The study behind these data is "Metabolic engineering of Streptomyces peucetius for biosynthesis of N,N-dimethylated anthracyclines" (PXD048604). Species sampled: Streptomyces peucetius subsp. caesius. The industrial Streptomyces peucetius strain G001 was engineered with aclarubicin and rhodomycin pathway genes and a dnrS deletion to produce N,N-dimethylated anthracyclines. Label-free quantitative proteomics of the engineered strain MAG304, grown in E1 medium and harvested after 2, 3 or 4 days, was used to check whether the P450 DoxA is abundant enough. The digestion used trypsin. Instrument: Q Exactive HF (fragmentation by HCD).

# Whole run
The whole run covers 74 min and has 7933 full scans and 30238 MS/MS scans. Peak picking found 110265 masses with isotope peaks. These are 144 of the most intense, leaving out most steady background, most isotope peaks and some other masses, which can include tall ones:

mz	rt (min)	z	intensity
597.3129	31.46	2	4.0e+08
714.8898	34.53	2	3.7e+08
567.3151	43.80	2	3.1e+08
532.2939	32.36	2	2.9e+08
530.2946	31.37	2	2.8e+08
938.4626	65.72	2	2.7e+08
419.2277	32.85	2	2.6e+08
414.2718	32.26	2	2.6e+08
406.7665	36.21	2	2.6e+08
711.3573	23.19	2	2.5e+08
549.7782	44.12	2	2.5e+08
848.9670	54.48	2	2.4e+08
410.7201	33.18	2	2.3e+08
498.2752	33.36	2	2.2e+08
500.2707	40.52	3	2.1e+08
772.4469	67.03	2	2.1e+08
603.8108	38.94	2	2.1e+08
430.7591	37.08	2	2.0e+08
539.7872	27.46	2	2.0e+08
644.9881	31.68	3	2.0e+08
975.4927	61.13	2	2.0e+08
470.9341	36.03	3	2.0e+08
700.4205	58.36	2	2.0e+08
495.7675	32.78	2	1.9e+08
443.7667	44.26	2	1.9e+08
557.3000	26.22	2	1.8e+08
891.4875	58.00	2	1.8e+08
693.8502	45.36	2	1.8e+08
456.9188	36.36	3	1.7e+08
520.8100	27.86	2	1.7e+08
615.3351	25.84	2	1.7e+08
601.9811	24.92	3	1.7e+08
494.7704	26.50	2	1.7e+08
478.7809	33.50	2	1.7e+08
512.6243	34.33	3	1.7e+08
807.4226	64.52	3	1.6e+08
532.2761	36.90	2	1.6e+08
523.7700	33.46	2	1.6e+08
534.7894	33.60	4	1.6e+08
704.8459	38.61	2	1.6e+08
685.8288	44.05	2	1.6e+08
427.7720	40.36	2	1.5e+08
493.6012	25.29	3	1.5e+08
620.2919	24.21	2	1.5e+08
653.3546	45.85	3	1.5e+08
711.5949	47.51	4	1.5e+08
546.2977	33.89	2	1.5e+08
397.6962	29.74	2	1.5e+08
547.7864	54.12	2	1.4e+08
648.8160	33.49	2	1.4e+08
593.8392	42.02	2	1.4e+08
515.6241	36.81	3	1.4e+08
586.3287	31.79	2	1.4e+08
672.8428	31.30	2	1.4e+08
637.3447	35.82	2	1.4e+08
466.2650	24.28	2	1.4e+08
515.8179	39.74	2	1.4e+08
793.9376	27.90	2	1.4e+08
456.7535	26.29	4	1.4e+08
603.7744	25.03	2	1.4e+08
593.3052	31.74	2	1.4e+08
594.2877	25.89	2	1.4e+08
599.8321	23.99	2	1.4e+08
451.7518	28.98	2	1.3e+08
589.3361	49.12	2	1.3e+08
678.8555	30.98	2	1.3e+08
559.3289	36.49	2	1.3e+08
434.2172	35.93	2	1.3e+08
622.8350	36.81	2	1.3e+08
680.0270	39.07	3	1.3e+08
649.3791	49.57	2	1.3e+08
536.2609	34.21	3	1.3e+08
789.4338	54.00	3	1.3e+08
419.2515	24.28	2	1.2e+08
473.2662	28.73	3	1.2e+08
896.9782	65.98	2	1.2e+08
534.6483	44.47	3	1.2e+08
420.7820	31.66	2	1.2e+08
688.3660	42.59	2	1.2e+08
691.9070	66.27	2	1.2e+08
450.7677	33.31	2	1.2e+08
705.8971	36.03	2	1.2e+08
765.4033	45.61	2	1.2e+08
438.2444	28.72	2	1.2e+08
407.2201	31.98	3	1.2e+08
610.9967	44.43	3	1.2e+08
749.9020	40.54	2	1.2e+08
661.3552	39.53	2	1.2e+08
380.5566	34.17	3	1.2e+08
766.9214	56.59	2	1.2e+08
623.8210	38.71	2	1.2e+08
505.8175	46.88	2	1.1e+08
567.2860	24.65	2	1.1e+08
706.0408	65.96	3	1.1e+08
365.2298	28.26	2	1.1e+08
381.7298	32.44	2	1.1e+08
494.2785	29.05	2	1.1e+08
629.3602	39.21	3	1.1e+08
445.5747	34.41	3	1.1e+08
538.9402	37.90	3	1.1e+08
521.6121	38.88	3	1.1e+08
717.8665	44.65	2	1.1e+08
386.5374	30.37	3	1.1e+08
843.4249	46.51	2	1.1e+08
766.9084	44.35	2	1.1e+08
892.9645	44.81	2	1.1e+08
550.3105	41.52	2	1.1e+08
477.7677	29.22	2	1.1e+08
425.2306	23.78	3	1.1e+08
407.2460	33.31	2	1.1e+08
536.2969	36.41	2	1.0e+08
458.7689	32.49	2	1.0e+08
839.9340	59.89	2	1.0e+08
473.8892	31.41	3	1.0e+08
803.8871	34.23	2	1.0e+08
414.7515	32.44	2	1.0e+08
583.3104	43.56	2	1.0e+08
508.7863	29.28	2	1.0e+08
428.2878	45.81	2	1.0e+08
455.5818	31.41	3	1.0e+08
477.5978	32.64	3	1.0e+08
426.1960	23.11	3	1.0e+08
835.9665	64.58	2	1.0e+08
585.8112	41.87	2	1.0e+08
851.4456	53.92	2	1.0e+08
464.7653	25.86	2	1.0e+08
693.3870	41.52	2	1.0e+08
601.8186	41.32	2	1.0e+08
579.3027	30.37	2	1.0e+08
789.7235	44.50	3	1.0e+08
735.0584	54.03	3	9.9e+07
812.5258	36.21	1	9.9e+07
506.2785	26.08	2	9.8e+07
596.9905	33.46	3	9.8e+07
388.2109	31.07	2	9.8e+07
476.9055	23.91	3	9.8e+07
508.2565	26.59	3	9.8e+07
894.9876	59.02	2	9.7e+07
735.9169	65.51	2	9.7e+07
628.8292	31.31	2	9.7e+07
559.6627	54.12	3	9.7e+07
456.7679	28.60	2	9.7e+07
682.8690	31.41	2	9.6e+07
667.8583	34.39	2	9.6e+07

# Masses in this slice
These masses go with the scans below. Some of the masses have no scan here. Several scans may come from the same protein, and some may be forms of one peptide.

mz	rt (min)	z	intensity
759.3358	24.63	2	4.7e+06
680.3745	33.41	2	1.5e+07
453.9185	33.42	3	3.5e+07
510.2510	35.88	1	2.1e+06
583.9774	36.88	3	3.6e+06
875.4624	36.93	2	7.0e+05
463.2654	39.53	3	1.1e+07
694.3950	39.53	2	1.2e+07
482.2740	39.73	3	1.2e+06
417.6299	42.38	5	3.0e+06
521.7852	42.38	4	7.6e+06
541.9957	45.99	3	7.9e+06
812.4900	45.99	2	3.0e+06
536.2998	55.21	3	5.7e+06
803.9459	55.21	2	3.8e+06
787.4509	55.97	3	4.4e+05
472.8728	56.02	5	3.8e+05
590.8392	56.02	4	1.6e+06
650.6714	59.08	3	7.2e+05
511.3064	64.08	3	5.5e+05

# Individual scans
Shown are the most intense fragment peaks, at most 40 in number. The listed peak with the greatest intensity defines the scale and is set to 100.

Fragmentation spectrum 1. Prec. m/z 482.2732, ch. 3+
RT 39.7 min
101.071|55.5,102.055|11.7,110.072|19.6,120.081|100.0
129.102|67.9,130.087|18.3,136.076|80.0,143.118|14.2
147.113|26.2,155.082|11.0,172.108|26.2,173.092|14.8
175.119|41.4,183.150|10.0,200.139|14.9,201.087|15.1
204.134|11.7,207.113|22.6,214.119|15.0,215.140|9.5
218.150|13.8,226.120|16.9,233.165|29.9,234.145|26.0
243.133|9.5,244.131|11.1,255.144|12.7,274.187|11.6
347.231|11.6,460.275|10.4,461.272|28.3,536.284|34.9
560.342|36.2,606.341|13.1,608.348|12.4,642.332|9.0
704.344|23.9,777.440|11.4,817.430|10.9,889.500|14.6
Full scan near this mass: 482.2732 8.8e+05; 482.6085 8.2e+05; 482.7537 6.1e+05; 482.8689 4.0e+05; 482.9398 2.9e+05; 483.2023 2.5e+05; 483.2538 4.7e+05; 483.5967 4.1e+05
Ranked matches:
- (cam)-AADKIDTIVNLSK: low, 55%
- AADK(cam)IDTIVNLSK: very low, 10%
Same sequence; the site is what is uncertain.
Protein: Glycine--tRNA ligase (glyQS, A0ABY6I847), if the peptide is right
Assigned peaks (best match):
| m/z | ion |
|---|---|
| 147.113 | y1+ |
| 234.145 | y2+ |
| 347.231 | y3+ |
| 461.272 | y4+ |
| 560.342 | y5+ |
| 889.500 | y8+ |
| 606.341 | b11++ |
| 129.102 | y1-H2O+ |
| 130.087 | y1-NH3+ |
| 101.071 | a1+ |
| 172.108 | a2+ |

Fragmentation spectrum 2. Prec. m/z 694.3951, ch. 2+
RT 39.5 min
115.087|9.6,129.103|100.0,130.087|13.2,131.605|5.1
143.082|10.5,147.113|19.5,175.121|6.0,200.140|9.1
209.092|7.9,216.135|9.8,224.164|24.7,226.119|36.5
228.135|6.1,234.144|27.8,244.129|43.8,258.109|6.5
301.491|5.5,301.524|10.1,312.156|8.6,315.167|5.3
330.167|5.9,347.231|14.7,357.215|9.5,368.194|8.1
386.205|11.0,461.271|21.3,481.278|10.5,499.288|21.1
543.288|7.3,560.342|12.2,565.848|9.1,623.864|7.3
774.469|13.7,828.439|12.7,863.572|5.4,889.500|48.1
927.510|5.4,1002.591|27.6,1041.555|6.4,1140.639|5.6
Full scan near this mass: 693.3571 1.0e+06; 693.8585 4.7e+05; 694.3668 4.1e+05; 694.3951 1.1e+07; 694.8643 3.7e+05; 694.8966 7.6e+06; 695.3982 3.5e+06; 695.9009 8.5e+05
Ranked matches:
- AADKIDTIVNLSK: very high, 99%
Protein: Glycine--tRNA ligase (glyQS, A0ABY6I847)
Assigned peaks:
| m/z | ion |
|---|---|
| 147.113 | y1+ |
| 234.144 | y2+ |
| 347.231 | y3+ |
| 461.271 | y4+ |
| 560.342 | y5+ |
| 774.469 | y7+ |
| 889.500 | y8+ |
| 1002.591 | y9+ |
| 565.848 | y10++ |
| 143.082 | b2+ |
| 258.109 | b3+ |
| 386.205 | b4+ |
| 499.288 | b5+ |
| 828.439 | b8+ |
| 927.510 | b9+ |
| 1041.555 | b10+ |
| 129.103 | y1-H2O+ |
| 130.087 | y1-NH3+ |
| 216.135 | y2-H2O+ |
| 368.194 | b4-H2O+ |
| 481.278 | b5-H2O+ |
| 115.087 | a2+ |
| 200.140 | internal NL-CO |
| 228.135 | internal NL |
| 244.129 | internal DK |
| 312.156 | internal IDT-H2O |
| 315.167 | internal ADK |
| 330.167 | internal IDT |
| 357.215 | internal DKI |

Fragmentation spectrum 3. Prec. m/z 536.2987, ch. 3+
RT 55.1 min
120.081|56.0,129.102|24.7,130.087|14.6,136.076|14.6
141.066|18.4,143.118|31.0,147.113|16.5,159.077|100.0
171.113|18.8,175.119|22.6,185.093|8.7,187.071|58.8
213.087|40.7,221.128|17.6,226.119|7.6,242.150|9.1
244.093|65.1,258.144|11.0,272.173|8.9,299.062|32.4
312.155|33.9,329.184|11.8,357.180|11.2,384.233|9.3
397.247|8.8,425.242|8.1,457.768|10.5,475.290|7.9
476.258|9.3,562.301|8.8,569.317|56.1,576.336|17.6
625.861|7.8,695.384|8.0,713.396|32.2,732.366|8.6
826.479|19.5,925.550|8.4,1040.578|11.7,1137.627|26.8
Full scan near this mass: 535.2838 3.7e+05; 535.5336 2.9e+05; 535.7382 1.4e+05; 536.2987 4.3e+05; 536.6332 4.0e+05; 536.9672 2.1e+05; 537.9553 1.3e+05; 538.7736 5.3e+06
Ranked matches:
- DAGLLPDVLHTSLQK: very high, 99%
Protein: 2,3-bisphosphoglycerate-dependent phosphoglycerate mutase (gpmA, A0ABY6I7I8)
Assigned peaks:
| m/z | ion |
|---|---|
| 147.113 | y1+ |
| 475.290 | y4+ |
| 576.336 | y5+ |
| 713.396 | y6+ |
| 826.479 | y7+ |
| 925.550 | y8+ |
| 1040.578 | y9+ |
| 1137.627 | y10+ |
| 569.317 | y10++ |
| 625.861 | y11++ |
| 187.071 | b2+ |
| 244.093 | b3+ |
| 357.180 | b4+ |
| 129.102 | y1-H2O+ |
| 130.087 | y1-NH3+ |
| 258.144 | y2-NH3+ |
| 695.384 | y6-H2O+ |
| 159.077 | a2+ |
| 329.184 | a4+ |
| 143.118 | internal GL-CO |
| 171.113 | internal GL |
| 185.093 | internal PD-CO |
| 213.087 | internal PD |
| 242.150 | internal LQ |
| 312.155 | internal PDV |
| 425.242 | internal LPDV |
| 562.301 | internal PDVLH |

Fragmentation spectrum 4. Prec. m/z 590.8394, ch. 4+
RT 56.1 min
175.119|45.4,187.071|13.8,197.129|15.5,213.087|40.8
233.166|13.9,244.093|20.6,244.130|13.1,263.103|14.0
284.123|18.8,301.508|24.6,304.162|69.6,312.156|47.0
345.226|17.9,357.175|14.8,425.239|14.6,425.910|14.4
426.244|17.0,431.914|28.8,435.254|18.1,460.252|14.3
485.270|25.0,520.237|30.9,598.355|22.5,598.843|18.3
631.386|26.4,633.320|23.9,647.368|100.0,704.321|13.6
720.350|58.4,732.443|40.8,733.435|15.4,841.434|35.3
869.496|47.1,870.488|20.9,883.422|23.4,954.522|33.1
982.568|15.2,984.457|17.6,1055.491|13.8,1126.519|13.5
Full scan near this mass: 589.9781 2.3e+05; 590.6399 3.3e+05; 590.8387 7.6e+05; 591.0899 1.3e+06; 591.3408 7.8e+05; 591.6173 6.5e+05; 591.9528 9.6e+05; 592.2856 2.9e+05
Ranked matches:
- GGELLKDAGLLPDVLHTSLQKR: very high, 99%
Protein: 2,3-bisphosphoglycerate-dependent phosphoglycerate mutase (gpmA, A0ABY6I7I8)
Assigned peaks:
| m/z | ion |
|---|---|
| 175.119 | y1+ |
| 631.386 | y5+ |
| 732.443 | y6+ |
| 869.496 | y7+ |
| 435.254 | y7++ |
| 982.568 | y8+ |
| 598.843 | y10++ |
| 647.368 | y11++ |
| 431.914 | y11+++ |
| 244.093 | b3+ |
| 357.175 | b4+ |
| 598.355 | b6+ |
| 841.434 | b9+ |
| 954.522 | b10+ |
| 426.244 | y7-H2O++ |
| 187.071 | internal GE |
| 213.087 | internal PD |
| 244.130 | internal KD |
| 312.156 | internal PDV |
| 425.239 | internal LPDV |
Further peaks fit a co-eluting peptide: GDVDFIAATYSITDER [z=3] - y2+ 304.162, y4+ 520.237, y5+ 633.320, y6+ 720.350, y8+ 984.457

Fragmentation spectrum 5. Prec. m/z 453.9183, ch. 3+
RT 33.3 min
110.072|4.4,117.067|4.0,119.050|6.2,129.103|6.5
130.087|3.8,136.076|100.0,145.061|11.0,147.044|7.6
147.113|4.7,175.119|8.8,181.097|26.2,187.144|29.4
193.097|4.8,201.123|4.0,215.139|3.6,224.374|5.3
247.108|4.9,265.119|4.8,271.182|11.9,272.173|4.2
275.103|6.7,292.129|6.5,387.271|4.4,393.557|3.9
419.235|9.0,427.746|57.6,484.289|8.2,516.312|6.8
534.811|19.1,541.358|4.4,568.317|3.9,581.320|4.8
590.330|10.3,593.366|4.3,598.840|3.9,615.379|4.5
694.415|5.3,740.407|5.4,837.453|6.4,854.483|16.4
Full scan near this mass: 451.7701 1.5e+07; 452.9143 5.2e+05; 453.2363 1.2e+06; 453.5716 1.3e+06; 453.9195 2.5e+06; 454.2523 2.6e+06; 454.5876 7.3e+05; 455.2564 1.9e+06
Ranked matches:
- YQTIPSELRPR: very high, 99%
Protein: 2,3-bisphosphoglycerate-dependent phosphoglycerate mutase (gpmA, A0ABY6I7I8)
Assigned peaks:
| m/z | ion |
|---|---|
| 175.119 | y1+ |
| 272.173 | y2+ |
| 541.358 | y4+ |
| 271.182 | y4++ |
| 854.483 | y7+ |
| 427.746 | y7++ |
| 484.289 | y8++ |
| 534.811 | y9++ |
| 598.840 | y10++ |
| 292.129 | b2+ |
| 740.407 | y6-NH3+ |
| 837.453 | y7-NH3+ |
| 419.235 | y7-NH3++ |
| 590.330 | y10-NH3++ |
| 275.103 | b2-NH3+ |
| 187.144 | internal TI-CO |
| 215.139 | internal TI |
| 136.076 | imm. Y |

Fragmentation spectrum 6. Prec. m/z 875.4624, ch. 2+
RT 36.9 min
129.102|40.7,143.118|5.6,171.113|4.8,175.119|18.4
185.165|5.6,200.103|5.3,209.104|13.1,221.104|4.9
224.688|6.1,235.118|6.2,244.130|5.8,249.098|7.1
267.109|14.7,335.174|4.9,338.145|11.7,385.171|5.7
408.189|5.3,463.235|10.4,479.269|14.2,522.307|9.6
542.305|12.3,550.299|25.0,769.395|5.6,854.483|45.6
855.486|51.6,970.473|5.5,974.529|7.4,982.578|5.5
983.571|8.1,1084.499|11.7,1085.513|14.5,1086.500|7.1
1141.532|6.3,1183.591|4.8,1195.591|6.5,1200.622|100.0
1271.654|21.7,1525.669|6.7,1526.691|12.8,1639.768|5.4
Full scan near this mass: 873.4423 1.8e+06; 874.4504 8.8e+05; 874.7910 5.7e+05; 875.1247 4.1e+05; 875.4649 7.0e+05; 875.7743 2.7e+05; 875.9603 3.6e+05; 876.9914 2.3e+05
Ranked matches:
- VIEHAPEGATEAVSALR: high, 90%
Assigned peaks:
| m/z | ion |
|---|---|
| 175.119 | y1+ |
| 974.529 | y10+ |
| 1200.622 | y12+ |
| 1271.654 | y13+ |
| 769.395 | y15++ |
| 479.269 | b4+ |
| 550.299 | b5+ |
| 1183.591 | y12-NH3+ |
| 185.165 | a2+ |
| 522.307 | a5+ |
| 338.145 | internal EHA |

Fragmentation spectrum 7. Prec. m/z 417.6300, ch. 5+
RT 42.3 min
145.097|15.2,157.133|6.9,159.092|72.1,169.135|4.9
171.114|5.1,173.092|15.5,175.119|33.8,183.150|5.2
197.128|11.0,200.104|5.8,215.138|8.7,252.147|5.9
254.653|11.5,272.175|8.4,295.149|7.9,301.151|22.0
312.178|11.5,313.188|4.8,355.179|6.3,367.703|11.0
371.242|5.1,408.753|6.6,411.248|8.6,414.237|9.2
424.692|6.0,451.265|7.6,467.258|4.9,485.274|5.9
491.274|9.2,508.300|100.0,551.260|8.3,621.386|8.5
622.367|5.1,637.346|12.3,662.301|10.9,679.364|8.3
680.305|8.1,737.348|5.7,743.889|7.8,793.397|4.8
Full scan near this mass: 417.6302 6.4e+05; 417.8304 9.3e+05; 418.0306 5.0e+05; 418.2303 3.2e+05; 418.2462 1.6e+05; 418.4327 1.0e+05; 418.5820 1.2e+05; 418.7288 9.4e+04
Ranked matches:
- TAQLALEAADRHWIPVHR: very high, 99%
Protein: 2,3-bisphosphoglycerate-dependent phosphoglycerate mutase (gpmA, A0ABY6I7I8)
Assigned peaks:
| m/z | ion |
|---|---|
| 175.119 | y1+ |
| 312.178 | y2+ |
| 411.248 | y3+ |
| 508.300 | y4+ |
| 254.653 | y4++ |
| 621.386 | y5+ |
| 679.364 | y11++ |
| 743.889 | y12++ |
| 173.092 | b2+ |
| 301.151 | b3+ |
| 414.237 | b4+ |
| 485.274 | b5+ |
| 637.346 | b17+++ |
| 295.149 | y2-NH3+ |
| 491.274 | y4-NH3+ |
| 467.258 | b5-H2O+ |
| 145.097 | a2+ |
| 169.135 | internal PV-CO |
| 197.128 | internal PV |
| 200.104 | internal AQ |
| 313.188 | internal AQL |
| 159.092 | imm. W |

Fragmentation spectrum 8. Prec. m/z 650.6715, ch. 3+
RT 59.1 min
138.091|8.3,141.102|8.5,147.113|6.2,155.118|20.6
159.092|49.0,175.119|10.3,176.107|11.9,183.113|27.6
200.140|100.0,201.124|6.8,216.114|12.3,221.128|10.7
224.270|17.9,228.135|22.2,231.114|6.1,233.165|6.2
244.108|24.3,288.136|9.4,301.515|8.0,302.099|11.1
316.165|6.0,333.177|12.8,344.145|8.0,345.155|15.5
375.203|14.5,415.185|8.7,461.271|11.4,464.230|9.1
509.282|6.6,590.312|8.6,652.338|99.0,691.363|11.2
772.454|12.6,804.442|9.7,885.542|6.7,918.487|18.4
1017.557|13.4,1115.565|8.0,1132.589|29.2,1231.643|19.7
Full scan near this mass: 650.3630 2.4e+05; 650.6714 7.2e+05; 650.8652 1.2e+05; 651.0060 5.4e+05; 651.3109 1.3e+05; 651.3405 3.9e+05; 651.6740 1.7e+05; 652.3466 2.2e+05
Ranked matches:
- NLFTGWVDVNLTEKGEK: very high, 99%
Protein: 2,3-bisphosphoglycerate-dependent phosphoglycerate mutase (gpmA, A0ABY6I7I8)
Assigned peaks:
| m/z | ion |
|---|---|
| 147.113 | y1+ |
| 333.177 | y3+ |
| 461.271 | y4+ |
| 590.312 | y5+ |
| 691.363 | y6+ |
| 804.442 | y7+ |
| 918.487 | y8+ |
| 1017.557 | y9+ |
| 509.282 | y9++ |
| 1132.589 | y10+ |
| 1231.643 | y11+ |
| 228.135 | b2+ |
| 375.203 | b3+ |
| 1115.565 | y10-NH3+ |
| 200.140 | a2+ |
| 216.114 | internal GW-CO |
| 244.108 | internal GW |
| 345.155 | internal TGW |
| 159.092 | imm. W |

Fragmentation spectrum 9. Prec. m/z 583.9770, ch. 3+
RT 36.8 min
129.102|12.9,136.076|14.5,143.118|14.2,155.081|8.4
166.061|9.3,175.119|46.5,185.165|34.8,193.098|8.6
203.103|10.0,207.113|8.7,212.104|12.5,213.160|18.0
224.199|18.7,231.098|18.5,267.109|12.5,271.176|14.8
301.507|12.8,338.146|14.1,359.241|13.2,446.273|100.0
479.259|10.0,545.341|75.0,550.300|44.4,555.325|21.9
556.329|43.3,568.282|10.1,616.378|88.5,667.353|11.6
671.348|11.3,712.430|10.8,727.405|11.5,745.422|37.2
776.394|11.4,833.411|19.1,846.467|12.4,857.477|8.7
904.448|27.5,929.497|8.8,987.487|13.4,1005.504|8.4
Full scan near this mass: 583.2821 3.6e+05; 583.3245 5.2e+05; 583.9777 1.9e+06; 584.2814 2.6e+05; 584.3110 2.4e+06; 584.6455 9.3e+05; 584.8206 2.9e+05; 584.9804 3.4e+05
Same neutral mass as scan 6, in a different charge state and at about the same time. Shared peaks include that scan's b4+, b5+ and y1+.
Ranked matches:
- VIEHAPEGATEAVSALR: very high, 99%
Assigned peaks:
| m/z | ion |
|---|---|
| 175.119 | y1+ |
| 359.241 | y3+ |
| 446.273 | y4+ |
| 545.341 | y5+ |
| 616.378 | y6+ |
| 745.422 | y7+ |
| 846.467 | y8+ |
| 213.160 | b2+ |
| 479.259 | b4+ |
| 550.300 | b5+ |
| 776.394 | b7+ |
| 833.411 | b8+ |
| 904.448 | b9+ |
| 1005.504 | b10+ |
| 271.176 | y2-NH3+ |
| 727.405 | y7-H2O+ |
| 987.487 | b10-H2O+ |
| 185.165 | a2+ |
| 203.103 | internal TE-CO |
| 231.098 | internal TE |
| 267.109 | internal EH |
| 338.146 | internal EHA |

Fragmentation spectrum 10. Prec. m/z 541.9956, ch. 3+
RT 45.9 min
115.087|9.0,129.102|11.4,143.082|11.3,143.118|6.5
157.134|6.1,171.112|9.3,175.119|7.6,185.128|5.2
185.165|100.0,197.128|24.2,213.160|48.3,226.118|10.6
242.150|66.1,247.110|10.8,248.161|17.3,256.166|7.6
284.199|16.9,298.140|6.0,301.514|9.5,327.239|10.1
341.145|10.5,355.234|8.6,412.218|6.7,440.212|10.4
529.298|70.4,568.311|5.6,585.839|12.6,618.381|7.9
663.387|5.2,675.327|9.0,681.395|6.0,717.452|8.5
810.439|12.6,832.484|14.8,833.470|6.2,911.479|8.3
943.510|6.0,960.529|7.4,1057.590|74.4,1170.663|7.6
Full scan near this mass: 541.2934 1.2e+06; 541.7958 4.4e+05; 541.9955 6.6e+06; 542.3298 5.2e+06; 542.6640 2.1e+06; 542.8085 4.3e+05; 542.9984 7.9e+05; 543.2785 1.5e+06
Ranked matches:
- VLAAVLPQDVKLETK: very high, 99%
Assigned peaks:
| m/z | ion |
|---|---|
| 248.161 | y2+ |
| 618.381 | y5+ |
| 717.452 | y6+ |
| 832.484 | y7+ |
| 960.529 | y8+ |
| 1057.590 | y9+ |
| 529.298 | y9++ |
| 1170.663 | y10+ |
| 585.839 | y10++ |
| 213.160 | b2+ |
| 284.199 | b3+ |
| 355.234 | b4+ |
| 129.102 | y1-H2O+ |
| 943.510 | y8-NH3+ |
| 185.165 | a2+ |
| 327.239 | a4+ |
| 115.087 | internal AA-CO |
| 143.082 | internal AA |
| 143.118 | internal AV-CO |
| 157.134 | internal LA-CO |
| 171.112 | internal AV |
| 185.128 | internal LA |
| 226.118 | internal PQ |
| 242.150 | internal AAV |
| 256.166 | internal LAA |
| 341.145 | internal PQD |
| 440.212 | internal PQDV |
| 568.311 | internal PQDVK |
| 681.395 | internal PQDVKL |

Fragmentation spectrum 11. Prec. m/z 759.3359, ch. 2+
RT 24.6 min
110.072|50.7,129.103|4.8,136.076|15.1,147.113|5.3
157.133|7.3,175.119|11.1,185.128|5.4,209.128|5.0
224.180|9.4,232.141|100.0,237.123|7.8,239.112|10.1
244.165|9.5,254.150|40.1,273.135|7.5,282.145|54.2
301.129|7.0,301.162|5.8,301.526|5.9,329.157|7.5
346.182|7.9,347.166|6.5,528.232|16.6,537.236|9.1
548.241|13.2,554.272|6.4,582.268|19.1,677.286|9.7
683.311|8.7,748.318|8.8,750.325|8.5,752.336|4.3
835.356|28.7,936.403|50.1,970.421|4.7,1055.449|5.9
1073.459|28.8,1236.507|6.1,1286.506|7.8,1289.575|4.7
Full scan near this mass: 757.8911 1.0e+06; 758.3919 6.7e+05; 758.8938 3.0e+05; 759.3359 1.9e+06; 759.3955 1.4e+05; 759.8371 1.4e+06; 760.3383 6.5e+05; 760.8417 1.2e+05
Ranked matches: unassigned

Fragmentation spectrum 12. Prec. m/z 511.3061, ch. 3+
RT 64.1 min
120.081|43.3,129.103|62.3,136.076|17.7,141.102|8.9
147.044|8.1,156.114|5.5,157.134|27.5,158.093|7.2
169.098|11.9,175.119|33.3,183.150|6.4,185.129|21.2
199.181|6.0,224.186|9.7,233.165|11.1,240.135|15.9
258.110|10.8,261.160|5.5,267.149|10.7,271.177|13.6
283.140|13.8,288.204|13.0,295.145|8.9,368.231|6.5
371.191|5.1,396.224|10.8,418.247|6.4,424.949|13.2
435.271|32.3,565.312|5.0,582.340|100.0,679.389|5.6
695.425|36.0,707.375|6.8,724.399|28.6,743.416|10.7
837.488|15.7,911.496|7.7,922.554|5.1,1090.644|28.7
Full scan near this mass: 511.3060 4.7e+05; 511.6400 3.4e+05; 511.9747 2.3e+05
Ranked matches:
- LAEKPANLLFFLR: very high, 99%
Protein: proline dehydrogenase (OGH68_26090, A0ABY6IC61)
Assigned peaks:
| m/z | ion |
|---|---|
| 175.119 | y1+ |
| 288.204 | y2+ |
| 435.271 | y3+ |
| 582.340 | y4+ |
| 695.425 | y5+ |
| 922.554 | y7+ |
| 1090.644 | y9+ |
| 185.129 | b2+ |
| 724.399 | b7+ |
| 837.488 | b8+ |
| 158.093 | y1-NH3+ |
| 271.177 | y2-NH3+ |
| 418.247 | y3-NH3+ |
| 565.312 | y4-NH3+ |
| 261.160 | b5-H2O++ |
| 707.375 | b7-NH3+ |
| 157.134 | a2+ |
| 141.102 | internal PA-CO |
| 169.098 | internal PA |
| 267.149 | internal FF-CO |
| 283.140 | internal PAN |
| 295.145 | internal FF |
| 396.224 | internal PANL |
| 120.081 | imm. F |

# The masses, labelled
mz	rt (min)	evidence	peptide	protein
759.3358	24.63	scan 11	unknown	-
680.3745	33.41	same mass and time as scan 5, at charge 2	YQTIPSELRPR	gpmA
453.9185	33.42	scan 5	YQTIPSELRPR	gpmA
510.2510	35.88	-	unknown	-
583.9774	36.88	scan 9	VIEHAPEGATEAVSALR	-
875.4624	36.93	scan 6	VIEHAPEGATEAVSALR	-
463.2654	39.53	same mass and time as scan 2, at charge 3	AADKIDTIVNLSK	glyQS
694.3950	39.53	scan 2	AADKIDTIVNLSK	glyQS
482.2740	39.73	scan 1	(cam)-AADKIDTIVNLSK (uncertain)	glyQS, if the peptide is right
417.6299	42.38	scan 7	TAQLALEAADRHWIPVHR	gpmA
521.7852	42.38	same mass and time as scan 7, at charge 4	TAQLALEAADRHWIPVHR	gpmA
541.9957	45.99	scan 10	VLAAVLPQDVKLETK	-
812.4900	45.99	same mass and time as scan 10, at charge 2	VLAAVLPQDVKLETK	-
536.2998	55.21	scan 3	DAGLLPDVLHTSLQK	gpmA
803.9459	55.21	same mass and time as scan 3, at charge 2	DAGLLPDVLHTSLQK	gpmA
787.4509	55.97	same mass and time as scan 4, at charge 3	GGELLKDAGLLPDVLHTSLQKR	gpmA
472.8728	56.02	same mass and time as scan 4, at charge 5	GGELLKDAGLLPDVLHTSLQKR	gpmA
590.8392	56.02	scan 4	GGELLKDAGLLPDVLHTSLQKR	gpmA
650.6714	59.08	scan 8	NLFTGWVDVNLTEKGEK	gpmA
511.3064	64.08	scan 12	LAEKPANLLFFLR	proline dehydrogenase (A0ABY6IC61)

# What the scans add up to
- Scans 3, 4, 5, 7 and 8: 5 peptides of 2,3-bisphosphoglycerate-dependent phosphoglycerate mutase (gpmA, A0ABY6I7I8). These scans cover residues 22-38, 43-64, 68-85 and 142-152 of its 253 residues.